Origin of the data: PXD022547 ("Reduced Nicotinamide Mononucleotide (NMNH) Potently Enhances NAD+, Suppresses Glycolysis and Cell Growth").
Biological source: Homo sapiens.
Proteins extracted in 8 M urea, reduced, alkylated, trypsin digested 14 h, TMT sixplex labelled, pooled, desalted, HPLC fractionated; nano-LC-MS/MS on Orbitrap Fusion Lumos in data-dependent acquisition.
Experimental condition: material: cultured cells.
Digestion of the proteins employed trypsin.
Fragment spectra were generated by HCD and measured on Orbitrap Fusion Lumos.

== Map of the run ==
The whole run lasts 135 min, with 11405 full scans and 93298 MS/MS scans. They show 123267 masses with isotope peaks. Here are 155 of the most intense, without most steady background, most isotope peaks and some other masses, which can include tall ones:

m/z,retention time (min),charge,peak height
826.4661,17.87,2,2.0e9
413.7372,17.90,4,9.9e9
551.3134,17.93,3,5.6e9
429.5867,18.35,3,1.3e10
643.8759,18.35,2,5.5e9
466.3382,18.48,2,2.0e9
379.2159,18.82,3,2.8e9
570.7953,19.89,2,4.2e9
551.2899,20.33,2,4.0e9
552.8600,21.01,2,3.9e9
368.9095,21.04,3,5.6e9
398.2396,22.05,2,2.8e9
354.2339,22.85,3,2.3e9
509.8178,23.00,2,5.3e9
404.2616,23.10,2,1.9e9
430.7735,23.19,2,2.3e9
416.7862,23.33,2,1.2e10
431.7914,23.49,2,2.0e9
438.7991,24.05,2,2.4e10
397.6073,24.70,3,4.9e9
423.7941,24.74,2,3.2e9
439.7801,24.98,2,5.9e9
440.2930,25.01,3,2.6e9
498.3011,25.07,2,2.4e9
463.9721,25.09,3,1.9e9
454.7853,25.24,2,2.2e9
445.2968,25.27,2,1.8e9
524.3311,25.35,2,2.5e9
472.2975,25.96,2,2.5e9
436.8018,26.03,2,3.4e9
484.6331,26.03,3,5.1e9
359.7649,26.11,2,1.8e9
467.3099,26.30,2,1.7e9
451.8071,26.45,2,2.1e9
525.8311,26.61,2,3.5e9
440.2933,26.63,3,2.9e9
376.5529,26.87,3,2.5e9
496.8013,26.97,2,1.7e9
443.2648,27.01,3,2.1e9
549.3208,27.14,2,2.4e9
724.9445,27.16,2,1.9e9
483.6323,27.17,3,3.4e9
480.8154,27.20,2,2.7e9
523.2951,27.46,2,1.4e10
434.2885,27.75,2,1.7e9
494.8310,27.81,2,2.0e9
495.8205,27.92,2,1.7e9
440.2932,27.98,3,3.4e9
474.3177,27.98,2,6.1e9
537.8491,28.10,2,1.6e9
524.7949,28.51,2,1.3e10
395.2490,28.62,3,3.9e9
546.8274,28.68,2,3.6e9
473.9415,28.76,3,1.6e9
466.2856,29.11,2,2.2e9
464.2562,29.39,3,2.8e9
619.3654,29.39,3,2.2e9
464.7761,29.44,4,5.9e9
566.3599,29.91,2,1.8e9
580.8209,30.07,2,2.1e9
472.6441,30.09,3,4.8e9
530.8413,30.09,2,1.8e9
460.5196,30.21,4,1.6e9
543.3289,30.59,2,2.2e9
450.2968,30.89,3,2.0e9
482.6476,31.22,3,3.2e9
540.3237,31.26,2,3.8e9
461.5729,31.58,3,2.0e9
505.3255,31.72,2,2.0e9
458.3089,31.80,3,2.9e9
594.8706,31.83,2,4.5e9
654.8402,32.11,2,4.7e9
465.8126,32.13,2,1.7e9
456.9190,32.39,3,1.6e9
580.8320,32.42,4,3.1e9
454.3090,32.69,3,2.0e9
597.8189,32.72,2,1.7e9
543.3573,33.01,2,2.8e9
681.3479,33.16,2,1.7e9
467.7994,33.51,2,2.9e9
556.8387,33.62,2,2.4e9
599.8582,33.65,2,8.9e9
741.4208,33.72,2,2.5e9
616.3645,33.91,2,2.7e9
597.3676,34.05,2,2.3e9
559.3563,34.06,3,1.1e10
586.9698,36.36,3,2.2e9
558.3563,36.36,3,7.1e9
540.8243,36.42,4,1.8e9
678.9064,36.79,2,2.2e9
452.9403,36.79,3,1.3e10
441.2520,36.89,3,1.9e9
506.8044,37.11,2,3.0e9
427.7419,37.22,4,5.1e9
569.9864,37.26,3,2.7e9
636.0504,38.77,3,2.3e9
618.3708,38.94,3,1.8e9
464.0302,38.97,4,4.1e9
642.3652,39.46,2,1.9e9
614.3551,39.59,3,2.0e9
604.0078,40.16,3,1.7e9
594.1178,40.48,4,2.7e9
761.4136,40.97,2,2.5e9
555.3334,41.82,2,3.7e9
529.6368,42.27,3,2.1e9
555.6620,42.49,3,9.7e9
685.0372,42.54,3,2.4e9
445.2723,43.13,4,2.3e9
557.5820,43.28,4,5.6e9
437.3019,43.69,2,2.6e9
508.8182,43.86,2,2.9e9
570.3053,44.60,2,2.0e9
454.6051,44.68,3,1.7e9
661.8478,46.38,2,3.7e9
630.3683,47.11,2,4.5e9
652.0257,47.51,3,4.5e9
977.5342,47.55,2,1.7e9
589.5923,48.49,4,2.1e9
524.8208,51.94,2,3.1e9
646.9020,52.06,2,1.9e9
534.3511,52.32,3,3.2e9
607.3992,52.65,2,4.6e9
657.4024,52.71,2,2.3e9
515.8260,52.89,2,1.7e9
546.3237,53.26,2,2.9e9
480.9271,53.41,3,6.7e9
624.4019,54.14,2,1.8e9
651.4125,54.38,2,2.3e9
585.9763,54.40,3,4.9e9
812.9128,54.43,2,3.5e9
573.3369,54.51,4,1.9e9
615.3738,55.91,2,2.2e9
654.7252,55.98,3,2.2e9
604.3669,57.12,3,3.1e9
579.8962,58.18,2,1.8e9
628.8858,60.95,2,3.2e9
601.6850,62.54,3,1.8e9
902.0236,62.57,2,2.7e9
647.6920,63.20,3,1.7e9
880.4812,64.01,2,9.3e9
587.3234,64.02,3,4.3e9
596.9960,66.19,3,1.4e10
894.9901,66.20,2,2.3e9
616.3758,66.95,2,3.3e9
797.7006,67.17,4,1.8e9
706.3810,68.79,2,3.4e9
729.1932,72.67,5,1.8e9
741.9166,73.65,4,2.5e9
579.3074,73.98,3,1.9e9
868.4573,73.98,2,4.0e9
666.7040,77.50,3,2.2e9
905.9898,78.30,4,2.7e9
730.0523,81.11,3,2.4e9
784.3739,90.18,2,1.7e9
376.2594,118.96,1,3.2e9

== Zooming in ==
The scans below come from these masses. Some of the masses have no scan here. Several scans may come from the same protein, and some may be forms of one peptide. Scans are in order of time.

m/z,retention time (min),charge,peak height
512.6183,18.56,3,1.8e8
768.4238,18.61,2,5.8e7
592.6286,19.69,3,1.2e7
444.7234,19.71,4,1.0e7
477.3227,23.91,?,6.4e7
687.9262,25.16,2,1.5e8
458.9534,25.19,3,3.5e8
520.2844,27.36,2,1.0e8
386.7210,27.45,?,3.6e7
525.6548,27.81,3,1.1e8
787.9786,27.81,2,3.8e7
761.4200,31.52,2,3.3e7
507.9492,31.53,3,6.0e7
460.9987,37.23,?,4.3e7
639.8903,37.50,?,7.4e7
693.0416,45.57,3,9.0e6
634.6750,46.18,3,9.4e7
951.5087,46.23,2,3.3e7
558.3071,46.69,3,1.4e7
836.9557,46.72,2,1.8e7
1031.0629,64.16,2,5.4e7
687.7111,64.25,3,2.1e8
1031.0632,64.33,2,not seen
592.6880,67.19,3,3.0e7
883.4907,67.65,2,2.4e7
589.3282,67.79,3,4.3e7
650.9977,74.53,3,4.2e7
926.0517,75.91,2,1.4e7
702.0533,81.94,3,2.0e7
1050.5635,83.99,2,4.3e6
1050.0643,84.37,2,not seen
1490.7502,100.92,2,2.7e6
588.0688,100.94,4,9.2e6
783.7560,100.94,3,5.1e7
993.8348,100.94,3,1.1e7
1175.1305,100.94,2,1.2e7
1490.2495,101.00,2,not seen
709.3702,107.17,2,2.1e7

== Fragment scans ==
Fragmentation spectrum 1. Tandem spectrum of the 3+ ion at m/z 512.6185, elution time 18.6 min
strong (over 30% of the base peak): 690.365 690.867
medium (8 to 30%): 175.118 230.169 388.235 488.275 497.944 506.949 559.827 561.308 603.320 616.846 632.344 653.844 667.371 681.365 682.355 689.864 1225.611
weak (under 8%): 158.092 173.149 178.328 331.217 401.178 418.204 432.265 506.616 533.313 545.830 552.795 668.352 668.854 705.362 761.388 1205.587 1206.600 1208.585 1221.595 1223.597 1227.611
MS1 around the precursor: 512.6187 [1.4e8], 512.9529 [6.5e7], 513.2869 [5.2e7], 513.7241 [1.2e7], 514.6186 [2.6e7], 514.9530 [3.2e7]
Peak assignments: 175.118 -> y1+ +R, 418.204 -> y3+ +NE, 388.235 -> y4++ +K[TMT6plex], 488.275 -> y6++ +AE, 552.795 -> y7++ +E, 603.320 -> y8++ +T, 331.217 -> b1+ +[TMT6plex]-T, 432.265 -> b2+ +T, 561.308 -> b3+ +E, 632.344 -> b4+ +A, 761.388 -> b5+ +E, 559.827 -> b6++ +K[TMT6plex], 616.846 -> b7++ +N, 681.365 -> b8++ +E, 158.092 -> y1-NH3+, 401.178 -> y3-NH3+, 533.313 -> a3+, 506.616 -> prec-H2O+++, 506.949 -> prec-NH3+++, 230.169 -> tag ion
First choice: [TMT6plex]-TTEAEK[TMT6plex]NER - 0.99

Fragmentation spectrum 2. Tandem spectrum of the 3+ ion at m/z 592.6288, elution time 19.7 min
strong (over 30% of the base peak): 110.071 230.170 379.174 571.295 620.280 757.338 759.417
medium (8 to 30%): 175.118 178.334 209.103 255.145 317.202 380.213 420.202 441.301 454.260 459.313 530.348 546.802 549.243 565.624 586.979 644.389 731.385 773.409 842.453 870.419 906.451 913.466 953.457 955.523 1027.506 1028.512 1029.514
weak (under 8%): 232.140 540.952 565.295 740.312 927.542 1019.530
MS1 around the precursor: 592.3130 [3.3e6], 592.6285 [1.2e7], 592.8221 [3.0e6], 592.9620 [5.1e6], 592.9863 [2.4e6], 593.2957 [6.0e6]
Peak assignments: 175.118 -> y1+ +R, 420.202 -> y3+ +NM, 549.243 -> y4+ +E, 620.280 -> y5+ +A, 757.338 -> y6+ +H, 379.174 -> y6++, 870.419 -> y7+ +I, 459.313 -> b2+ +K[TMT6plex]T, 530.348 -> b3+ +A, 644.389 -> b4+ +N, 759.417 -> b5+ +D, 380.213 -> b5++, 906.451 -> b6+ +M[Oxidation], 1019.530 -> b7+ +I, 740.312 -> y6-NH3+, 953.457 -> y8-CH4SO+, 441.301 -> b2-H2O+, 842.453 -> b6-CH4SO+, 571.295 -> prec-CH4SO+++, 209.103 -> HA internal, 110.071 -> immonium H, 230.170 -> tag ion
First choice: K[TMT6plex]TANDM[Oxidation]IHAENMR - 0.95

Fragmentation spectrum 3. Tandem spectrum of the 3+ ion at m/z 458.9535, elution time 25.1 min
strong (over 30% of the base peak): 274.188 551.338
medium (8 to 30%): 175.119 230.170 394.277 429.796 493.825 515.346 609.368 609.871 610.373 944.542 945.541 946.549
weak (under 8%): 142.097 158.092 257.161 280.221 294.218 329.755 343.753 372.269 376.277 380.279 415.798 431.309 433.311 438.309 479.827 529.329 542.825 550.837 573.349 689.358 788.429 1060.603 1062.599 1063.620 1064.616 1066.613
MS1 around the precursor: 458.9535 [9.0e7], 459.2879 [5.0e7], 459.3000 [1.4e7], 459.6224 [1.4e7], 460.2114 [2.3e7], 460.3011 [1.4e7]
Peak assignments: 175.119 -> y1+ +R, 274.188 -> y2+ +V, 689.358 -> y6+, 788.429 -> y7+ +V, 294.218 -> b1++ +[TMT6plex]-K[TMT6plex], 343.753 -> b2++ +V, 394.277 -> b3++ +T, 429.796 -> b4++ +A, 493.825 -> b5++ +Q, 551.338 -> b6++ +D, 158.092 -> y1-NH3+, 257.161 -> y2-NH3+, 542.825 -> b6-NH3++, 230.170 -> tag ion
First choice: [TMT6plex]-K[TMT6plex]VTAQDVR - 0.99

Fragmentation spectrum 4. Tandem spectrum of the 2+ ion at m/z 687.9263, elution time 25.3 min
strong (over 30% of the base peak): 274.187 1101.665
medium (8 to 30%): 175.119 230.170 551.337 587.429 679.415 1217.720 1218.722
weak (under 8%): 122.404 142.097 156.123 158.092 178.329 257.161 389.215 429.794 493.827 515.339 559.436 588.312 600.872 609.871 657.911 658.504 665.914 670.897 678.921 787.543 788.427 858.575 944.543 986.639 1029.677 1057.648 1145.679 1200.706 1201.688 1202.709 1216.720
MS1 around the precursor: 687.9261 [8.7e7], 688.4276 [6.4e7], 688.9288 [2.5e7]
Same neutral mass as scan 3, at another charge and at about the same time. The peaks in common include scan 3's b4++, b5++, b6++, y1+, y2+ and y7+.
Peak assignments: 175.119 -> y1+ +R, 274.187 -> y2+ +V, 389.215 -> y3+ +D, 588.312 -> y5+ +AQ, 788.427 -> y7+ +VT, 587.429 -> b1+ +[TMT6plex]-K[TMT6plex], 787.543 -> b3+ +VT, 858.575 -> b4+ +A, 429.794 -> b4++, 986.639 -> b5+ +Q, 493.827 -> b5++, 1101.665 -> b6+ +D, 551.337 -> b6++, 600.872 -> b7++ +V, 158.092 -> y1-NH3+, 257.161 -> y2-NH3+, 559.436 -> a1+, 658.504 -> a2+, 678.921 -> prec-H2O++, 679.415 -> prec-NH3++, 230.170 -> tag ion
First choice: [TMT6plex]-K[TMT6plex]VTAQDVR - 0.99

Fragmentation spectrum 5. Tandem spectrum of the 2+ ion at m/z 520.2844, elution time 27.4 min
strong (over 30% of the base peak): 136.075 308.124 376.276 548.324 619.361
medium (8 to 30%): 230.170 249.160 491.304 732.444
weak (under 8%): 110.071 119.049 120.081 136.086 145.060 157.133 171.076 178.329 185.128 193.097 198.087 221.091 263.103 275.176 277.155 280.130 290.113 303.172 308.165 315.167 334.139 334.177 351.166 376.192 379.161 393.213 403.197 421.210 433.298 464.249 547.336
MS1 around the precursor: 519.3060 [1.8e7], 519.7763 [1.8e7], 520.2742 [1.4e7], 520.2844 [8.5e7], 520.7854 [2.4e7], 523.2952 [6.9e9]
Peak assignments: 376.276 -> y1+ +K[TMT6plex], 491.304 -> y2+ +D, 548.324 -> y3+ +G, 619.361 -> y4+ +A, 732.444 -> y5+ +L, 145.060 -> b2+ +SG, 308.124 -> b3+ +Y, 421.210 -> b4+ +L, 290.113 -> b3-H2O+, 403.197 -> b4-H2O+, 280.130 -> a3+, 393.213 -> a4+, 157.133 -> LA-CO internal, 185.128 -> LA internal, 193.097 -> GY-CO internal, 221.091 -> GY internal, 249.160 -> YL-CO internal, 277.155 -> YL internal, 334.177 -> GYL internal, 136.075 -> immonium Y, 230.170 -> tag ion
First choice: SGYLAGDK[TMT6plex] - 0.99

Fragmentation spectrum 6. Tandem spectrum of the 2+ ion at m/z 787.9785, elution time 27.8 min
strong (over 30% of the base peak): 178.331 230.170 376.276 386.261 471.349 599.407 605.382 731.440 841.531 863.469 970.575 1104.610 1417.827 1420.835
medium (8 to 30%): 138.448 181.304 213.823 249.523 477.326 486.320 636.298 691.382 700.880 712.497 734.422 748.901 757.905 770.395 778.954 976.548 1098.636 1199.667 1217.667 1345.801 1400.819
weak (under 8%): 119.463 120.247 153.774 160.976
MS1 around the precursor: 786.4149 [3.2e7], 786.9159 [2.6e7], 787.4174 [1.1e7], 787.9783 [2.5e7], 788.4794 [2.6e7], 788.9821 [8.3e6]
Peak assignments: 376.276 -> y1+ +K[TMT6plex], 477.326 -> y2+ +T, 605.382 -> y3+ +Q, 734.422 -> y4+ +E, 863.469 -> y5+ +E, 976.548 -> y6+ +I, 1104.610 -> y7+ +Q, 731.440 -> y8++ +K[TMT6plex], 471.349 -> b2+ +LK[TMT6plex], 599.407 -> b3+ +Q, 712.497 -> b4+ +I, 841.531 -> b5+ +E, 970.575 -> b6+ +E, 1098.636 -> b7+ +Q, 1199.667 -> b8+ +T, 486.320 -> K[TMT6plex]Q internal, 230.170 -> tag ion
First choice: LK[TMT6plex]QIEEQTK[TMT6plex] - 0.99

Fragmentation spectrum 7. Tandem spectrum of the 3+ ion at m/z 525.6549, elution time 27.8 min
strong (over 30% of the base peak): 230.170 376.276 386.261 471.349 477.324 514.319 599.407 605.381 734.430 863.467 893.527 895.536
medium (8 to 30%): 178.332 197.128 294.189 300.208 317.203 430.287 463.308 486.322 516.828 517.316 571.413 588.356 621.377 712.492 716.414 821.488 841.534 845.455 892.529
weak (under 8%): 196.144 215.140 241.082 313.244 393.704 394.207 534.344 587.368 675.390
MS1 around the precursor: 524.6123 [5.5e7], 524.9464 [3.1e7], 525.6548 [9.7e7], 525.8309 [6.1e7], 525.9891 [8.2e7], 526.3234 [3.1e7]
The same neutral mass as scan 6, at another charge and at about the same time. Shared peaks include that scan's b3+, b4+, b5+, y1+, y2+, y3+, y4+ and y5+.
Peak assignments: 376.276 -> y1+ +K[TMT6plex], 477.324 -> y2+ +T, 605.381 -> y3+ +Q, 734.430 -> y4+ +E, 863.467 -> y5+ +E, 471.349 -> b2+ +LK[TMT6plex], 599.407 -> b3+ +Q, 300.208 -> b3++, 712.492 -> b4+ +I, 841.534 -> b5+ +E, 587.368 -> y3-H2O+, 588.356 -> y3-NH3+, 294.189 -> y3-H2O++, 716.414 -> y4-H2O+, 845.455 -> y5-H2O+, 571.413 -> a3+, 486.322 -> K[TMT6plex]Q internal, 230.170 -> tag ion
First choice: LK[TMT6plex]QIEEQTK[TMT6plex] - 0.99

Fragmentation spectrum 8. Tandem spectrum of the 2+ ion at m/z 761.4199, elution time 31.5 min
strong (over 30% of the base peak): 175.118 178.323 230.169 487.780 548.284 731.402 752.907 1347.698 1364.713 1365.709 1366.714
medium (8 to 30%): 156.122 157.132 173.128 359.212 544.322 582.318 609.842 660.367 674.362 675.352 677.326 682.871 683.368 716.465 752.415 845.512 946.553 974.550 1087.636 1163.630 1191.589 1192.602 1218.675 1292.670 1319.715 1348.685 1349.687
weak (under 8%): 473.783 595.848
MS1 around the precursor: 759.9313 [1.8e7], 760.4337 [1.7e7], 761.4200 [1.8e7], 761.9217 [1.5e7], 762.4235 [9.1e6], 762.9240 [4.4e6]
Peak assignments: 175.118 -> y1+ +R, 548.284 -> y4+ +LME, 677.326 -> y5+ +E, 1163.630 -> y7+ +K[TMT6plex]E, 582.318 -> y7++, 359.212 -> b1+ +[TMT6plex]-E, 716.465 -> b2+ +K[TMT6plex], 845.512 -> b3+ +E, 974.550 -> b4+ +E, 487.780 -> b4++, 1087.636 -> b5+ +L, 544.322 -> b5++, 1218.675 -> b6+ +M, 609.842 -> b6++, 674.362 -> b7++ +E, 946.553 -> a4+, 752.415 -> prec-H2O++, 752.907 -> prec-NH3++, 230.169 -> tag ion
First choice: [TMT6plex]-EK[TMT6plex]EELMER - 0.99

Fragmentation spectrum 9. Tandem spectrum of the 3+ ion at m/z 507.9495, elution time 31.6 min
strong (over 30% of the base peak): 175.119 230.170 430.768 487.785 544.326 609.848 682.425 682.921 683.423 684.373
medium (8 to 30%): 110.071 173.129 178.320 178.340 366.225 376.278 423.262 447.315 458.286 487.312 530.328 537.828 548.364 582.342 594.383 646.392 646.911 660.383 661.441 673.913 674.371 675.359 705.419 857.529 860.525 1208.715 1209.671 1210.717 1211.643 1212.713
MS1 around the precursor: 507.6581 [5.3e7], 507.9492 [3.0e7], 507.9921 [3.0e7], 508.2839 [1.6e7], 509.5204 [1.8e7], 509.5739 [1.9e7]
Same neutral mass as scan 8, at another charge and at about the same time. Recurring here: scan 8's b4++, b5++, b6++, b7++ and y1+.
Peak assignments: 175.119 -> y1+ +R, 423.262 -> b3++ +[TMT6plex]-EK[TMT6plex]E, 487.785 -> b4++ +E, 544.326 -> b5++ +L, 609.848 -> b6++ +M, 674.371 -> b7++ +E, 230.170 -> tag ion
First choice: [TMT6plex]-EK[TMT6plex]EELMER - 0.95

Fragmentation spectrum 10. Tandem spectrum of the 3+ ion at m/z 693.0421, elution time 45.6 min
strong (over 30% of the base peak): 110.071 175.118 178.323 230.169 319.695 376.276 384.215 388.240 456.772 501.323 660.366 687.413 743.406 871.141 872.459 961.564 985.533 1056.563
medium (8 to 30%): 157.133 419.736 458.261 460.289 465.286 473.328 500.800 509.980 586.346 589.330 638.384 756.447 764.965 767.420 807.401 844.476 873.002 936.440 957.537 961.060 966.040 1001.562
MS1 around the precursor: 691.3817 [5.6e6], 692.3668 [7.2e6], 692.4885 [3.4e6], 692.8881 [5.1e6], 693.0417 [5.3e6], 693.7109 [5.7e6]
Peak assignments: 175.118 -> y1+ +R, 460.289 -> y4+ +LTA, 589.330 -> y5+ +E, 660.366 -> y6+ +A, 807.401 -> y7+ +M[Oxidation], 936.440 -> y8+ +E, 844.476 -> b5+, 743.406 -> y7-CH4SO+, 985.533 -> y9-CH4SO+, 1056.563 -> y10-CH4SO+, 230.169 -> tag ion
First choice: K[TMT6plex]TQEQLALEM[Oxidation]AELTAR - 0.85; anything else - 0.15

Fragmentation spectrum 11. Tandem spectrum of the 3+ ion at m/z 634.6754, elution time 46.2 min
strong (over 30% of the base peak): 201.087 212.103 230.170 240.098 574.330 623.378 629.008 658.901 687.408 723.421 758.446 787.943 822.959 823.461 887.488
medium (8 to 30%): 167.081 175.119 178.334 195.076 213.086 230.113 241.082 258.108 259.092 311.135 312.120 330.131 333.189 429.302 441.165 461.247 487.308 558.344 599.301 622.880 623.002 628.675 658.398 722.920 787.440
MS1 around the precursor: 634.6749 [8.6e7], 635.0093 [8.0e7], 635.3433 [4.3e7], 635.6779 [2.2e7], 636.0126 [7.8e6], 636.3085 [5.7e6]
Peak assignments: 175.119 -> y1+ +R, 333.189 -> y3+ +AS, 461.247 -> y4+ +Q, 574.330 -> y5+ +L, 687.408 -> y6+ +L, 758.446 -> y7+ +A, 887.488 -> y8+ +E, 622.880 -> y9++ +K[TMT6plex], 658.398 -> y10++ +A, 722.920 -> y11++ +E, 787.440 -> y12++ +E, 822.959 -> y13++ +A, 258.108 -> b2+ +QE, 240.098 -> b2-H2O+, 241.082 -> b2-NH3+, 311.135 -> b3-H2O+, 312.120 -> b3-NH3+, 441.165 -> b4-NH3+, 599.301 -> b9-H2O++, 230.113 -> a2+, 628.675 -> prec-H2O+++, 201.087 -> EA internal, 259.092 -> EE internal, 330.131 -> EAE internal, 429.302 -> AK[TMT6plex] internal, 487.308 -> K[TMT6plex]E internal, 558.344 -> EAK[TMT6plex] internal, 230.170 -> tag ion, 623.378 -> y9++ 13C
First choice: QEAEEAK[TMT6plex]EALLQASR - 0.99

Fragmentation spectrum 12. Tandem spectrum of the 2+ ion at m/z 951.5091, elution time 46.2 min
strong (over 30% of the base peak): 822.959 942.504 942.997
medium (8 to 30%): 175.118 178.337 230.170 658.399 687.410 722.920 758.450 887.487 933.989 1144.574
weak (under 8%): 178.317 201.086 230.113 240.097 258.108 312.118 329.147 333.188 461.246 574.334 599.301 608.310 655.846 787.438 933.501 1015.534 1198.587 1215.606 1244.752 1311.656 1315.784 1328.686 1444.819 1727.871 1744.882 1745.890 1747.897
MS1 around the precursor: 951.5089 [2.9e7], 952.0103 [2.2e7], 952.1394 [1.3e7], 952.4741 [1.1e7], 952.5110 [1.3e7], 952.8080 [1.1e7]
Same neutral mass as scan 11, in a different charge state and at about the same time. The peaks in common include that scan's y5+, y6+, y7+, y8+, y10++, y11++, y12++ and y13++.
Peak assignments: 175.118 -> y1+ +R, 333.188 -> y3+ +AS, 461.246 -> y4+ +Q, 574.334 -> y5+ +L, 687.410 -> y6+ +L, 758.450 -> y7+ +A, 887.487 -> y8+ +E, 1244.752 -> y9+ +K[TMT6plex], 1315.784 -> y10+ +A, 658.399 -> y10++, 1444.819 -> y11+ +E, 722.920 -> y11++, 787.438 -> y12++ +E, 822.959 -> y13++ +A, 258.108 -> b2+ +QE, 329.147 -> b3+ +A, 1015.534 -> b7+, 1144.574 -> b8+ +E, 1215.606 -> b9+ +A, 608.310 -> b9++, 1328.686 -> b10+ +L, 240.097 -> b2-H2O+, 312.118 -> b3-NH3+, 1198.587 -> b9-NH3+, 599.301 -> b9-H2O++, 1311.656 -> b10-NH3+, 655.846 -> b10-H2O++, 230.113 -> a2+, 942.504 -> prec-H2O++, 942.997 -> prec-NH3++, 201.086 -> EA internal, 230.170 -> tag ion
First choice: QEAEEAK[TMT6plex]EALLQASR - 0.99

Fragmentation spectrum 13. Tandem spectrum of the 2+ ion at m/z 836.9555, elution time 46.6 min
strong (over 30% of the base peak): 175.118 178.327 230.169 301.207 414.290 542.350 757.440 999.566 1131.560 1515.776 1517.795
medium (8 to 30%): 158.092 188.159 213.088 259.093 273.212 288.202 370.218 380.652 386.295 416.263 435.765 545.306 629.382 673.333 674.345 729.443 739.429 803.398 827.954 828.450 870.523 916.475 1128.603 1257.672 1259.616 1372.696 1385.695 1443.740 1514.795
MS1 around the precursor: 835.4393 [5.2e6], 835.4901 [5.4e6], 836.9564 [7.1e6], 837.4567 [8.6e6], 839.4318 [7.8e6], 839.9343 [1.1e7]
Peak assignments: 175.118 -> y1+ +R, 288.202 -> y2+ +L, 416.263 -> y3+ +Q, 545.306 -> y4+ +E, 674.345 -> y5+ +E, 803.398 -> y6+ +E, 916.475 -> y7+ +L, 1131.560 -> y9+ +SQ, 1259.616 -> y10+ +Q, 1372.696 -> y11+ +L, 301.207 -> b1+ +[TMT6plex]-A, 414.290 -> b2+ +L, 542.350 -> b3+ +Q, 629.382 -> b4+ +S, 757.440 -> b5+ +Q, 870.523 -> b6+ +L, 999.566 -> b7+ +E, 1128.603 -> b8+ +E, 1385.695 -> b10+ +EQ, 158.092 -> y1-NH3+, 739.429 -> b5-H2O+, 273.212 -> a1+, 386.295 -> a2+, 729.443 -> a5+, 827.954 -> prec-H2O++, 828.450 -> prec-NH3++, 259.093 -> EE internal, 230.169 -> tag ion
First choice: [TMT6plex]-ALQSQLEEEQLR - 0.99

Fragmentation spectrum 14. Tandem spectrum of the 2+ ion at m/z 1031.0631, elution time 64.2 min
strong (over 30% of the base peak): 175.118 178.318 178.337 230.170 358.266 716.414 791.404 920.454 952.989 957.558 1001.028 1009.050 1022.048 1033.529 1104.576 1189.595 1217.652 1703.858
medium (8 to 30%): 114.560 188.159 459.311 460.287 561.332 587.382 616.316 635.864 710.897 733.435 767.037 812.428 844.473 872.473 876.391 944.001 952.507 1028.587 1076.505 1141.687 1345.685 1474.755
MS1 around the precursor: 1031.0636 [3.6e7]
Against scan 10, this peptide measures about 15.99 Da lighter. Recurring here: scan 10's b5+, y1+ and y4+. Shifted by that mass: scan 10's y7+ to 791.404, y8+ to 920.454.
Peak assignments: 175.118 -> y1+ +R, 460.287 -> y4+ +LTA, 791.404 -> y7+ +MAE, 920.454 -> y8+ +E, 1033.529 -> y9+ +L, 1104.576 -> y10+ +A, 1217.652 -> y11+ +L, 1474.755 -> y13+ +EQ, 1703.858 -> y15+ +TQ, 459.311 -> b2+ +K[TMT6plex]T, 587.382 -> b3+ +Q, 716.414 -> b4+ +E, 844.473 -> b5+ +Q, 957.558 -> b6+ +L, 1028.587 -> b7+ +A, 1141.687 -> b8+ +L, 635.864 -> b9++ +E, 944.001 -> b15++, 1022.048 -> prec-H2O++, 230.170 -> tag ion
First choice: K[TMT6plex]TQEQLALEMAELTAR - 0.85; [TMT6plex]-KTQEQLALEMAELTAR - 0.15

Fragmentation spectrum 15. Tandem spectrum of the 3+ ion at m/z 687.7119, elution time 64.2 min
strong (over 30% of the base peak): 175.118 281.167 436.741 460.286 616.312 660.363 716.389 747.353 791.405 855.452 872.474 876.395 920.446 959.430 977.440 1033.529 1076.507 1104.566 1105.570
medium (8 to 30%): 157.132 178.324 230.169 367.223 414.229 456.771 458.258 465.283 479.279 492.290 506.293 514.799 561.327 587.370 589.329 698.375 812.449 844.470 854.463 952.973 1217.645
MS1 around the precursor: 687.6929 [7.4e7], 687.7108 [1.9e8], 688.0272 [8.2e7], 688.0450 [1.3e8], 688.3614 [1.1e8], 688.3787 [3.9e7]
The same neutral mass as scan 14, in a different charge state and at about the same time. The peaks in common include that scan's b5+, y1+, y4+, y7+, y8+, y9+, y10+ and y11+.
Peak assignments: 175.118 -> y1+ +R, 460.286 -> y4+ +LTA, 589.329 -> y5+ +E, 660.363 -> y6+ +A, 791.405 -> y7+ +M, 920.446 -> y8+ +E, 1033.529 -> y9+ +L, 1104.566 -> y10+ +A, 1217.645 -> y11+ +L, 587.370 -> b3+ +K[TMT6plex]TQ, 844.470 -> b5+ +EQ, 479.279 -> b6++ +L, 514.799 -> b7++ +A, 414.229 -> b5-NH3++, 230.169 -> tag ion, 1105.570 -> y10+ 13C
First choice: K[TMT6plex]TQEQLALEMAELTAR - 0.60; [TMT6plex]-KTQEQLALEMAELTAR - 0.35

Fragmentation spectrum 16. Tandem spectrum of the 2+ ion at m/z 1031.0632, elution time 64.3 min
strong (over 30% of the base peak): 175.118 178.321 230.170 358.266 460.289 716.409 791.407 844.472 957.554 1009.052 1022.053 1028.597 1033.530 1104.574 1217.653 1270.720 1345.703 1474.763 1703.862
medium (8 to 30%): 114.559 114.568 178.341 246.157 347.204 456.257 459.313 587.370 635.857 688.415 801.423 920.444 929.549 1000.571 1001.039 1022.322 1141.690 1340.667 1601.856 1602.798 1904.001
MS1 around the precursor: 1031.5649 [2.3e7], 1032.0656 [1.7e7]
Same precursor as scan 14 and at about the same time. Recurring here: scan 14's y4+, y7+, y8+, y9+, y10+, y11+, y13+ and y15+.
Peak assignments: 175.118 -> y1+ +R, 246.157 -> y2+ +A, 347.204 -> y3+ +T, 460.289 -> y4+ +L, 791.407 -> y7+ +MAE, 920.444 -> y8+ +E, 1033.530 -> y9+ +L, 1104.574 -> y10+ +A, 1217.653 -> y11+ +L, 1345.703 -> y12+ +Q, 1474.763 -> y13+ +E, 1602.798 -> y14+ +Q, 1703.862 -> y15+ +T, 459.313 -> b2+ +K[TMT6plex]T, 587.370 -> b3+ +Q, 716.409 -> b4+ +E, 844.472 -> b5+ +Q, 957.554 -> b6+ +L, 1028.597 -> b7+ +A, 1141.690 -> b8+ +L, 1270.720 -> b9+ +E, 635.857 -> b9++, 1601.856 -> b12+ +MAE, 801.423 -> b12++, 688.415 -> a4+, 1022.053 -> prec-H2O++, 230.170 -> tag ion
First choice: K[TMT6plex]TQEQLALEMAELTAR - 0.99

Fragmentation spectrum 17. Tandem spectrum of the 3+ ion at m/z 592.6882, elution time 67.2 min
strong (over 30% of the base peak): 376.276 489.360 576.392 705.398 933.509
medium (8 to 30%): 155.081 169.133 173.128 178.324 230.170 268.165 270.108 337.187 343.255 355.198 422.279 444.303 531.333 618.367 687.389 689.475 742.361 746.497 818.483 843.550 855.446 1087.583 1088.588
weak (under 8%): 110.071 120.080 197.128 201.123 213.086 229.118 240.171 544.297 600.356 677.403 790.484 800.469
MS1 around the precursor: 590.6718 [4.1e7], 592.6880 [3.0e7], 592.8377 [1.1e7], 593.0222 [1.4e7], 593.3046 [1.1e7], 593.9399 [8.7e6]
Peak assignments: 376.276 -> y1+ +K[TMT6plex], 489.360 -> y2+ +I, 576.392 -> y3+ +S, 689.475 -> y4+ +L, 746.497 -> y5+ +G, 843.550 -> y6+ +P, 422.279 -> y6++, 343.255 -> b1+ +[TMT6plex]-L, 444.303 -> b2+ +T, 531.333 -> b3+ +S, 618.367 -> b4+ +S, 705.398 -> b5+ +S, 818.483 -> b6+ +I, 933.509 -> b7+ +D, 1087.583 -> b9+ +PG, 600.356 -> b4-H2O+, 687.389 -> b5-H2O+, 800.469 -> b6-H2O+, 677.403 -> a5+, 790.484 -> a6+, 155.081 -> PG internal, 173.128 -> SI-CO internal, 201.123 -> SI internal, 213.086 -> DP internal, 229.118 -> ID internal, 268.165 -> PGL internal, 270.108 -> DPG internal, 355.198 -> PGLS internal, 230.170 -> tag ion, 1088.588 -> b9+ 13C
First choice: [TMT6plex]-LTSSSIDPGLSIK[TMT6plex] - 0.99

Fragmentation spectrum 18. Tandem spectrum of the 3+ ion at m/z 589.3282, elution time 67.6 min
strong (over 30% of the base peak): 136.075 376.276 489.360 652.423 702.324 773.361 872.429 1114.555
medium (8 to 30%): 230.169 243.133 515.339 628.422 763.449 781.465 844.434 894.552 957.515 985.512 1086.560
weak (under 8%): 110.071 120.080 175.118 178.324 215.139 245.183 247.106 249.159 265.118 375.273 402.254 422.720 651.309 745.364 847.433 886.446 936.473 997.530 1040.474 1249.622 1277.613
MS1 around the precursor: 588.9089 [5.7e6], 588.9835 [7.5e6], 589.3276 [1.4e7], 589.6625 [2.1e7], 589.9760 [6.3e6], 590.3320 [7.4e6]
Peak assignments: 376.276 -> y1+ +K[TMT6plex], 489.360 -> y2+ +L, 245.183 -> y2++, 652.423 -> y3+ +Y, 781.465 -> y4+ +E, 894.552 -> y5+ +L, 702.324 -> b6+, 773.361 -> b7+ +A, 872.429 -> b8+ +V, 985.512 -> b9+ +L, 1114.555 -> b10+ +E, 1277.613 -> b11+ +Y, 763.449 -> y4-H2O+, 745.364 -> a7+, 844.434 -> a8+, 957.515 -> a9+, 1086.560 -> a10+, 1249.622 -> a11+, 215.139 -> LE-CO internal, 243.133 -> LE internal, 136.075 -> immonium Y, 230.169 -> tag ion
First choice: GMLREDAVLEYLK[TMT6plex] - 0.99

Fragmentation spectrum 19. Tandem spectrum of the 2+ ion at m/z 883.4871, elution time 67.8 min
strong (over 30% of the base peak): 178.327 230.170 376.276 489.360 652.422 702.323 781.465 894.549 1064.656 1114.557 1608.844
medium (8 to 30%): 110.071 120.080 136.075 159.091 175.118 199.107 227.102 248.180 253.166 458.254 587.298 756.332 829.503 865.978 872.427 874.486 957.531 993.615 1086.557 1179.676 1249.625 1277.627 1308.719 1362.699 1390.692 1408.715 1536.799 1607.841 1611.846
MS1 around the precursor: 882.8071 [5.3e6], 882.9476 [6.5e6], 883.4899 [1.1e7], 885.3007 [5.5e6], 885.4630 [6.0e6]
The same neutral mass as scan 18, at another charge and at about the same time. Recurring here: that scan's b8+, b10+, b11+, y1+, y2+, y3+, y4+ and y5+.
Peak assignments: 376.276 -> y1+ +K[TMT6plex], 489.360 -> y2+ +L, 652.422 -> y3+ +Y, 781.465 -> y4+ +E, 894.549 -> y5+ +L, 993.615 -> y6+ +V, 1064.656 -> y7+ +A, 1179.676 -> y8+ +D, 1308.719 -> y9+ +E, 458.254 -> b4+, 587.298 -> b5+ +E, 702.323 -> b6+ +D, 872.427 -> b8+ +AV, 1114.557 -> b10+ +LE, 1277.627 -> b11+ +Y, 1390.692 -> b12+ +L, 756.332 -> b7-NH3+, 1086.557 -> a10+, 1249.625 -> a11+, 1362.699 -> a12+, 874.486 -> prec-H2O++, 136.075 -> immonium Y, 230.170 -> tag ion
First choice: GMLREDAVLEYLK[TMT6plex] - 0.99

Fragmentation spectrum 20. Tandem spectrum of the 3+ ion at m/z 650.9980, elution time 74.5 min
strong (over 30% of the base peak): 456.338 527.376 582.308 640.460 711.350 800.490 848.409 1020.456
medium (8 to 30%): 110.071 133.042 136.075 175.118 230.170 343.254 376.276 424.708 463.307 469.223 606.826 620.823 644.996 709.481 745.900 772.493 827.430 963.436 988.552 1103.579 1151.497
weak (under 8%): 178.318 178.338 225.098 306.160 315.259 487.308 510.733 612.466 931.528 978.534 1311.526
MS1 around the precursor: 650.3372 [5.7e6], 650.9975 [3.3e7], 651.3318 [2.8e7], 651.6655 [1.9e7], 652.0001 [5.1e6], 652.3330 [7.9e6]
Peak assignments: 175.118 -> y1+ +R, 306.160 -> y2+ +M, 469.223 -> y3+ +Y, 582.308 -> y4+ +L, 711.350 -> y5+ +E, 848.409 -> y6+ +H, 424.708 -> y6++, 963.436 -> y7+ +N[Deamidated], 1020.456 -> y8+ +G, 510.733 -> y8++, 1151.497 -> y9+ +M, 1311.526 -> y10+ +C[Carbamidomethyl], 343.254 -> b1+ +[TMT6plex]-I, 456.338 -> b2+ +L, 527.376 -> b3+ +A, 640.460 -> b4+ +L, 800.490 -> b5+ +C[Carbamidomethyl], 931.528 -> b6+ +M, 988.552 -> b7+ +G, 1103.579 -> b8+ +N[Deamidated], 620.823 -> b9++ +H, 315.259 -> a1+, 612.466 -> a4+, 772.493 -> a5+, 644.996 -> prec-H2O+++, 110.071 -> immonium H, 133.042 -> immonium C(cam), 136.075 -> immonium Y, 230.170 -> tag ion
First choice: [TMT6plex]-ILALC[Carbamidomethyl]MGN[Deamidated]HELYMR - 0.99

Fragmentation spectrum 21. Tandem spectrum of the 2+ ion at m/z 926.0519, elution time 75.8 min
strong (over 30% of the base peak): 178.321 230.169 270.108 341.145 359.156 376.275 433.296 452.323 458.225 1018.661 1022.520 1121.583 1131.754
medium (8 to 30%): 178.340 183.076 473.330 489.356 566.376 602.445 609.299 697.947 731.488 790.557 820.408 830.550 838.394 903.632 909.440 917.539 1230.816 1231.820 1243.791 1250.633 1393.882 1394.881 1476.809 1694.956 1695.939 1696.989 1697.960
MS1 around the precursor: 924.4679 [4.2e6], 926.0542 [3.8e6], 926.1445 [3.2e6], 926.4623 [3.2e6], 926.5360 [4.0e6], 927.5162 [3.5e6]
Peak assignments: 376.275 -> y1+ +K[TMT6plex], 433.296 -> y2+ +G, 790.557 -> y3+ +K[TMT6plex], 903.632 -> y4+ +L, 1018.661 -> y5+ +D, 1131.754 -> y6+ +L, 566.376 -> y6++, 1230.816 -> y7+ +V, 1393.882 -> y8+ +Y, 359.156 -> b4+, 458.225 -> b5+ +V, 183.076 -> b2-H2O+, 270.108 -> b3-H2O+, 341.145 -> b4-H2O+, 917.539 -> prec-NH3++, 230.169 -> tag ion, 1231.820 -> y7+ 13C, 1394.881 -> y8+ 13C
First choice: [Acetyl]-SASAVYVLDLK[TMT6plex]GK[TMT6plex] - 0.99

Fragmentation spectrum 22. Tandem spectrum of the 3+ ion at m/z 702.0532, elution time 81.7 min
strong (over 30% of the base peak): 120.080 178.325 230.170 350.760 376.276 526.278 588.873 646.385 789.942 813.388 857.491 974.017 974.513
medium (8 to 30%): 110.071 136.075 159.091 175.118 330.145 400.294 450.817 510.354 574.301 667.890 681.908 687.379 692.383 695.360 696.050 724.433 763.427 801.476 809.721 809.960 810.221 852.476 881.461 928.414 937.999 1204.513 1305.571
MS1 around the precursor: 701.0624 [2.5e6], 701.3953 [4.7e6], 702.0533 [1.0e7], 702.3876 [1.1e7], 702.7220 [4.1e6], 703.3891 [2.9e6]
Peak assignments: 175.118 -> y1+ +R, 526.278 -> y4+ +FFG, 813.388 -> y7+ +ATD, 928.414 -> y8+ +D, 1204.513 -> y10+ +FE, 1305.571 -> y11+ +T, 881.461 -> y13++ +K[TMT6plex]V, 350.760 -> b2++ +[TMT6plex]-LK[TMT6plex], 400.294 -> b3++ +V, 450.817 -> b4++ +T, 588.873 -> b6++ +FE, 646.385 -> b7++ +D, 681.908 -> b8++ +A, 789.942 -> b10++ +TD, 696.050 -> prec-H2O+++, 120.080 -> immonium F, 230.170 -> tag ion
First choice: [TMT6plex]-LK[TMT6plex]VTFEDATDFFGR - 0.99

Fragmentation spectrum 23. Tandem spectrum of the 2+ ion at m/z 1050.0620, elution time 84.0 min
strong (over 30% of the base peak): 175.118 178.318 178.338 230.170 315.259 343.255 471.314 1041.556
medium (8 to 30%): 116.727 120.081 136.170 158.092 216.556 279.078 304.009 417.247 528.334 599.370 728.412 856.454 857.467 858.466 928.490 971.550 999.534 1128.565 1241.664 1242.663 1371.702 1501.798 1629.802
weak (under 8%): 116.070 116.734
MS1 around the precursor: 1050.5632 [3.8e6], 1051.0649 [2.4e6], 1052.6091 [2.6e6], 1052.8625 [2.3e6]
Peak assignments: 175.118 -> y1+ +R, 417.247 -> y3+ +LE, 858.466 -> y7+, 971.550 -> y8+ +L, 1242.663 -> y11+ +AAE, 1371.702 -> y12+ +E, 343.255 -> b1+ +[TMT6plex]-L, 471.314 -> b2+ +Q, 528.334 -> b3+ +G, 599.370 -> b4+ +A, 728.412 -> b5+ +E, 857.467 -> b6+ +E, 928.490 -> b7+ +A, 999.534 -> b8+ +A, 1128.565 -> b9+ +E, 1241.664 -> b10+ +L, 158.092 -> y1-NH3+, 315.259 -> a1+, 1041.556 -> prec-NH3++, 230.170 -> tag ion
First choice: [TMT6plex]-LQGAEEAAELQLAELER - 0.99

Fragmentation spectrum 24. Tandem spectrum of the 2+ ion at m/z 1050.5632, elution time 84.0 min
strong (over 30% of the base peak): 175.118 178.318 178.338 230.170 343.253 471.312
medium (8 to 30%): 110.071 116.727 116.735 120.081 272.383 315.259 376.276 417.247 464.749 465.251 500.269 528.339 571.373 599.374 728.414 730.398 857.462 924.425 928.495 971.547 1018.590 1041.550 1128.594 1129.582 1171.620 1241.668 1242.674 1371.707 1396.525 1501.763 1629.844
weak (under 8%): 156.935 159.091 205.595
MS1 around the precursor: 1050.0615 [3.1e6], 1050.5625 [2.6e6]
Peak assignments: 175.118 -> y1+ +R, 417.247 -> y3+ +LE, 730.398 -> y6+ +LAE, 971.547 -> y8+ +LQ, 1171.620 -> y10+ +AE, 1242.674 -> y11+ +A, 1371.707 -> y12+ +E, 343.253 -> b1+ +[TMT6plex]-L, 471.312 -> b2+ +Q, 528.339 -> b3+ +G, 599.374 -> b4+ +A, 728.414 -> b5+ +E, 857.462 -> b6+ +E, 928.495 -> b7+ +A, 1128.594 -> b9+ +AE, 1241.668 -> b10+ +L, 315.259 -> a1+, 571.373 -> a4+, 1041.550 -> prec-NH3++, 230.170 -> tag ion
First choice: [TMT6plex]-LQGAEEAAELQLAELER at M+1 - 0.99

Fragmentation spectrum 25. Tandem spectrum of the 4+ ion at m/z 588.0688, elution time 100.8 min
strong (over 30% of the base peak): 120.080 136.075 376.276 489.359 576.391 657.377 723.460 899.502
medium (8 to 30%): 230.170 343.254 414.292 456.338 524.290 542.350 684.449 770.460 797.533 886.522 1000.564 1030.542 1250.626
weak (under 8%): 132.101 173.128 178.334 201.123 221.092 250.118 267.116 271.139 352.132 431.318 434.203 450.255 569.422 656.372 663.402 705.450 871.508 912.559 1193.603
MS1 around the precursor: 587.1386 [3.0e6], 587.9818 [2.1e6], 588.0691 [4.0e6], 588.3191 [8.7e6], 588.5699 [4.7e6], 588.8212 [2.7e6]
Peak assignments: 376.276 -> y1+ +K[TMT6plex], 489.359 -> y2+ +I, 576.391 -> y3+ +S, 723.460 -> y4+ +F, 886.522 -> y5+ +Y, 1000.564 -> y6+ +N, 343.254 -> b1+ +[TMT6plex]-I, 414.292 -> b2+ +A, 542.350 -> b3+ +Q, 657.377 -> b4+ +D, 770.460 -> b5+ +L, 899.502 -> b6+ +E, 1030.542 -> b7+ +M, 1193.603 -> b8+ +Y, 1250.626 -> b9+ +G, 705.450 -> y4-H2O+, 871.508 -> a6+, 173.128 -> SI-CO internal, 201.123 -> SI internal, 221.092 -> YG internal, 271.139 -> GVN internal, 352.132 -> MYG internal, 434.203 -> YGVN internal, 120.080 -> immonium F, 136.075 -> immonium Y, 230.170 -> tag ion
First choice: [TMT6plex]-IAQDLEMYGVNYFSIK[TMT6plex] - 0.99

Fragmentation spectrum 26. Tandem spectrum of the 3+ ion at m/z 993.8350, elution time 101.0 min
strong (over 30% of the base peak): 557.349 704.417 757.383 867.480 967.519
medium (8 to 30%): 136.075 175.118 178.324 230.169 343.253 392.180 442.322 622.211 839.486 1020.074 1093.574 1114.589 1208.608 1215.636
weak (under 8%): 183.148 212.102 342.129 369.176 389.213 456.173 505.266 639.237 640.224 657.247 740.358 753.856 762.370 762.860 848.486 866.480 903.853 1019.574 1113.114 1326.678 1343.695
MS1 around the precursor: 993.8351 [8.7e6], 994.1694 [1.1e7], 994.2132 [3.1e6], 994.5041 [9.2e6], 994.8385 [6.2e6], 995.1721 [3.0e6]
Peak assignments: 175.118 -> y1+ +R, 389.213 -> y3+ +VD, 757.383 -> y7+, 967.519 -> y9+ +PI, 1114.589 -> y10+ +F, 1215.636 -> y11+ +T, 1343.695 -> y12+ +Q, 343.253 -> b1+ +[TMT6plex]-I, 442.322 -> b2+ +V, 557.349 -> b3+ +D, 704.417 -> b4+ +F, 867.480 -> b5+ +Y, 1093.574 -> b7+ +PE, 1208.608 -> b8+ +D, 740.358 -> y7-NH3+, 1326.678 -> y12-NH3+, 839.486 -> a5+, 342.129 -> PED internal, 369.176 -> PAAE internal, 456.173 -> PEDN internal, 657.247 -> PEDNNS internal, 136.075 -> immonium Y, 230.169 -> tag ion
First choice: [TMT6plex]-IVDFYPEDNNSLQTFPIPAAEVDR - 0.99

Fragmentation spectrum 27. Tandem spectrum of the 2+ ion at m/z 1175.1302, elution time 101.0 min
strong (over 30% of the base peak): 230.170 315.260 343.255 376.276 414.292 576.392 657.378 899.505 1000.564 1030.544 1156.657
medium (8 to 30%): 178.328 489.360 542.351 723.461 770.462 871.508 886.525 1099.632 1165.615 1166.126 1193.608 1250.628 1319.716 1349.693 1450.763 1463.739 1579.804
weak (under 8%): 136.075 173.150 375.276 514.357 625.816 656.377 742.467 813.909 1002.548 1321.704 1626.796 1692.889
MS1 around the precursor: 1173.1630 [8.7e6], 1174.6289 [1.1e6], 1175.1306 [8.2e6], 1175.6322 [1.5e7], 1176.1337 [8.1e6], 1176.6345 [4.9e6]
The same neutral mass as scan 25, at another charge and at about the same time. Shared peaks include that scan's b8+, b9+, y1+, y2+, y3+, y4+, y5+ and y6+.
Peak assignments: 376.276 -> y1+ +K[TMT6plex], 489.360 -> y2+ +I, 576.392 -> y3+ +S, 723.461 -> y4+ +F, 886.525 -> y5+ +Y, 1000.564 -> y6+ +N, 1099.632 -> y7+ +V, 1156.657 -> y8+ +G, 1319.716 -> y9+ +Y, 1450.763 -> y10+ +M, 1579.804 -> y11+ +E, 1692.889 -> y12+ +L, 343.255 -> b1+ +[TMT6plex]-I, 414.292 -> b2+ +A, 542.351 -> b3+ +Q, 657.378 -> b4+ +D, 770.462 -> b5+ +L, 899.505 -> b6+ +E, 1030.544 -> b7+ +M, 1193.608 -> b8+ +Y, 1250.628 -> b9+ +G, 1349.693 -> b10+ +V, 1463.739 -> b11+ +N, 1626.796 -> b12+ +Y, 315.260 -> a1+, 514.357 -> a3+, 742.467 -> a5+, 871.508 -> a6+, 1002.548 -> a7+, 1165.615 -> a8+, 1321.704 -> a10+, 1166.126 -> prec-H2O++, 136.075 -> immonium Y, 230.170 -> tag ion
First choice: [TMT6plex]-IAQDLEMYGVNYFSIK[TMT6plex] - 0.99

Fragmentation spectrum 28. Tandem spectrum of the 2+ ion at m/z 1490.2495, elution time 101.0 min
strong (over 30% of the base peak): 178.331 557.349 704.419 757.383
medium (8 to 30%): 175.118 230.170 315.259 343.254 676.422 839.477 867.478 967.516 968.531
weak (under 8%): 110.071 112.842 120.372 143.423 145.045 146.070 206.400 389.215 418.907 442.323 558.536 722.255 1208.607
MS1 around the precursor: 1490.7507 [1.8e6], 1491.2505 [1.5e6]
Same neutral mass as scan 26, in a different charge state and at about the same time. The peaks in common include that scan's b3+, b4+, b5+, b8+, y1+, y3+, y7+ and y9+.
Peak assignments: 175.118 -> y1+ +R, 389.215 -> y3+ +VD, 757.383 -> y7+, 967.516 -> y9+ +PI, 343.254 -> b1+ +[TMT6plex]-I, 442.323 -> b2+ +V, 557.349 -> b3+ +D, 704.419 -> b4+ +F, 867.478 -> b5+ +Y, 1208.607 -> b8+ +PED, 315.259 -> a1+, 676.422 -> a4+, 230.170 -> tag ion
First choice: [TMT6plex]-IVDFYPEDNNSLQTFPIPAAEVDR - 0.90

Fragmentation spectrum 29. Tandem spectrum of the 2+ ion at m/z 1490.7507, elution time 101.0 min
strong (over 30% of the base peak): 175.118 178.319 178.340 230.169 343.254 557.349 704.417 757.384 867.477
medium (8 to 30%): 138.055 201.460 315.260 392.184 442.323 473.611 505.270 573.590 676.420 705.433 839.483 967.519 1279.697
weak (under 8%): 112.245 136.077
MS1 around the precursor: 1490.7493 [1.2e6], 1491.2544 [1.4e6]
Peak assignments: 175.118 -> y1+ +R, 757.384 -> y7+, 967.519 -> y9+ +PI, 343.254 -> b1+ +[TMT6plex]-I, 442.323 -> b2+ +V, 557.349 -> b3+ +D, 704.417 -> b4+ +F, 867.477 -> b5+ +Y, 315.260 -> a1+, 676.420 -> a4+, 839.483 -> a5+, 136.077 -> immonium Y, 230.169 -> tag ion
First choice: [TMT6plex]-IVDFYPEDNNSLQTFPIPAAEVDR at M+1 - 0.90

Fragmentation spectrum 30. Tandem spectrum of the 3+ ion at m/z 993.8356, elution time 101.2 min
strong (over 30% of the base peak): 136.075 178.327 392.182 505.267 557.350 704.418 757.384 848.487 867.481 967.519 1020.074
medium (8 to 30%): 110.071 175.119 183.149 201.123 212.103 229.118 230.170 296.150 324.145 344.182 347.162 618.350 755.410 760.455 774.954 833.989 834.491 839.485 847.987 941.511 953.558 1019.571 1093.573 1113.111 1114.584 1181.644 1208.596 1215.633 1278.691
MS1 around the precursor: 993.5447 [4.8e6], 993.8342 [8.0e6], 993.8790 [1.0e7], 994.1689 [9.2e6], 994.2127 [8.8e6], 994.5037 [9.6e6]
The same neutral mass as scan 28, at another charge and at about the same time. The peaks in common include scan 28's b3+, b4+, b5+, b8+, y1+, y7+ and y9+.
Peak assignments: 175.119 -> y1+ +R, 757.384 -> y7+, 967.519 -> y9+ +PI, 1114.584 -> y10+ +F, 1215.633 -> y11+ +T, 557.350 -> b3+ +[TMT6plex]-IVD, 704.418 -> b4+ +F, 867.481 -> b5+ +Y, 1093.573 -> b7+ +PE, 1208.596 -> b8+ +D, 839.485 -> a5+, 201.123 -> SL internal, 229.118 -> EV internal, 136.075 -> immonium Y, 230.170 -> tag ion
First choice: [TMT6plex]-IVDFYPEDNNSLQTFPIPAAEVDR - 0.90

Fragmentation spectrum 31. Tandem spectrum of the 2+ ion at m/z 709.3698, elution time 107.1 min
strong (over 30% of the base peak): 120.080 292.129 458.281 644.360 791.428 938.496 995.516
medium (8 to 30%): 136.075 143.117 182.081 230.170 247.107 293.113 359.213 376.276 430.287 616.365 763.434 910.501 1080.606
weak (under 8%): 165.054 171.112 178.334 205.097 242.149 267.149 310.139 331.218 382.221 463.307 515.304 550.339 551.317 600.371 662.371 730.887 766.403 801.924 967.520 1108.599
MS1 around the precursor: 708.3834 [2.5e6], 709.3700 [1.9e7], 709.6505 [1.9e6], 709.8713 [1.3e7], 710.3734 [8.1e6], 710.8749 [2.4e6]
Peak assignments: 182.081 -> y1+ +Y, 310.139 -> y2+ +Q, 359.213 -> b1+ +[TMT6plex]-E, 458.281 -> b2+ +V, 644.360 -> b3+ +W, 791.428 -> b4+ +F, 938.496 -> b5+ +F, 995.516 -> b6+ +G, 1108.599 -> b7+ +L, 292.129 -> y2-H2O+, 293.113 -> y2-NH3+, 331.218 -> a1+, 430.287 -> a2+, 616.365 -> a3+, 763.434 -> a4+, 910.501 -> a5+, 967.520 -> a6+, 1080.606 -> a7+, 143.117 -> GL-CO internal, 171.112 -> GL internal, 205.097 -> FG internal, 242.149 -> LQ internal, 120.080 -> immonium F, 136.075 -> immonium Y, 230.170 -> tag ion
First choice: [TMT6plex]-EVWFFGLQY - 0.99

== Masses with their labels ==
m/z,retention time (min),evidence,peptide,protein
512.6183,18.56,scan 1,[TMT6plex]-TTEAEK[TMT6plex]NER,MSN
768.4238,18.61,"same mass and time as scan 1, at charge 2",[TMT6plex]-TTEAEK[TMT6plex]NER,MSN
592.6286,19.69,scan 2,K[TMT6plex]TANDM[Oxidation]IHAENMR,MSN
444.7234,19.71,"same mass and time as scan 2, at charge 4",K[TMT6plex]TANDM[Oxidation]IHAENMR,MSN
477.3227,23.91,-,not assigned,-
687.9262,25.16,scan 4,[TMT6plex]-K[TMT6plex]VTAQDVR,MSN
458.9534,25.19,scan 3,[TMT6plex]-K[TMT6plex]VTAQDVR,MSN
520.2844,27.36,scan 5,SGYLAGDK[TMT6plex],MSN
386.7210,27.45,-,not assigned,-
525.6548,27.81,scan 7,LK[TMT6plex]QIEEQTK[TMT6plex],MSN
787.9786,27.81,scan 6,LK[TMT6plex]QIEEQTK[TMT6plex],MSN
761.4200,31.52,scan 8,[TMT6plex]-EK[TMT6plex]EELMER,MSN (or a close relative)
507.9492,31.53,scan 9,[TMT6plex]-EK[TMT6plex]EELMER,MSN (or a close relative)
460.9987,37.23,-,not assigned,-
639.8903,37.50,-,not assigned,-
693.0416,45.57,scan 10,K[TMT6plex]TQEQLALEM[Oxidation]AELTAR,MSN
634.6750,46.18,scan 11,QEAEEAK[TMT6plex]EALLQASR,MSN
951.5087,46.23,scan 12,QEAEEAK[TMT6plex]EALLQASR,MSN
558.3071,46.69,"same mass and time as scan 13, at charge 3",[TMT6plex]-ALQSQLEEEQLR,PCNT
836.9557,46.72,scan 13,[TMT6plex]-ALQSQLEEEQLR,PCNT
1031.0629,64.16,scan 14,K[TMT6plex]TQEQLALEMAELTAR (site uncertain),MSN
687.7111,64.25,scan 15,K[TMT6plex]TQEQLALEMAELTAR (site uncertain),MSN
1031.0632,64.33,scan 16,K[TMT6plex]TQEQLALEMAELTAR,MSN
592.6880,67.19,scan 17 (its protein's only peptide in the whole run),[TMT6plex]-LTSSSIDPGLSIK[TMT6plex],DNTTIP2 (rests on one peptide)
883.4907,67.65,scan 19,GMLREDAVLEYLK[TMT6plex],MSN
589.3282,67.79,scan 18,GMLREDAVLEYLK[TMT6plex],MSN
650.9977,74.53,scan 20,[TMT6plex]-ILALC[Carbamidomethyl]MGN[Deamidated]HELYMR,MSN (or a close relative)
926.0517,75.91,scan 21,[Acetyl]-SASAVYVLDLK[TMT6plex]GK[TMT6plex],AP1M1
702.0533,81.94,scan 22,[TMT6plex]-LK[TMT6plex]VTFEDATDFFGR,NR2C2AP
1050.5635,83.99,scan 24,[TMT6plex]-LQGAEEAAELQLAELER at M+1,PCNT
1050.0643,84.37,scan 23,[TMT6plex]-LQGAEEAAELQLAELER,PCNT
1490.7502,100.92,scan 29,[TMT6plex]-IVDFYPEDNNSLQTFPIPAAEVDR at M+1,NR2C2AP
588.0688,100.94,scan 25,[TMT6plex]-IAQDLEMYGVNYFSIK[TMT6plex],MSN
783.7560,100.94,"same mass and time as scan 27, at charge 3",[TMT6plex]-IAQDLEMYGVNYFSIK[TMT6plex],MSN
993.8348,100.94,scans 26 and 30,[TMT6plex]-IVDFYPEDNNSLQTFPIPAAEVDR,NR2C2AP
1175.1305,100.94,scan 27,[TMT6plex]-IAQDLEMYGVNYFSIK[TMT6plex],MSN
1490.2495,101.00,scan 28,[TMT6plex]-IVDFYPEDNNSLQTFPIPAAEVDR,NR2C2AP
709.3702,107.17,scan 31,[TMT6plex]-EVWFFGLQY,MSN (or a close relative)

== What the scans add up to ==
- Scans 1, 2, 3, 4, 5, 6, 7, 8, 9, 10, 11, 12, 14, 15, 16, 18, 19, 20, 25, 27 and 31: 12 peptides of Moesin (MSN, P26038). These scans cover residues 41-49, 64-71, 144-151, 181-209, 280-293, 343-359, 394-408, 412-427, 509-517 and 538-550 of its 577 residues. 3 of the peptides could also come from a close relative.
- Scans 13, 23 and 24: 2 peptides of Pericentrin (PCNT, O95613). These scans cover residues 1824-1840 and 2664-2675 of its 3336 residues.
- Scans 22, 26, 28, 29 and 30: 2 peptides of Nuclear receptor 2C2-associated protein (NR2C2AP, Q86WQ0). These scans cover residues 89-126 of its 139 residues.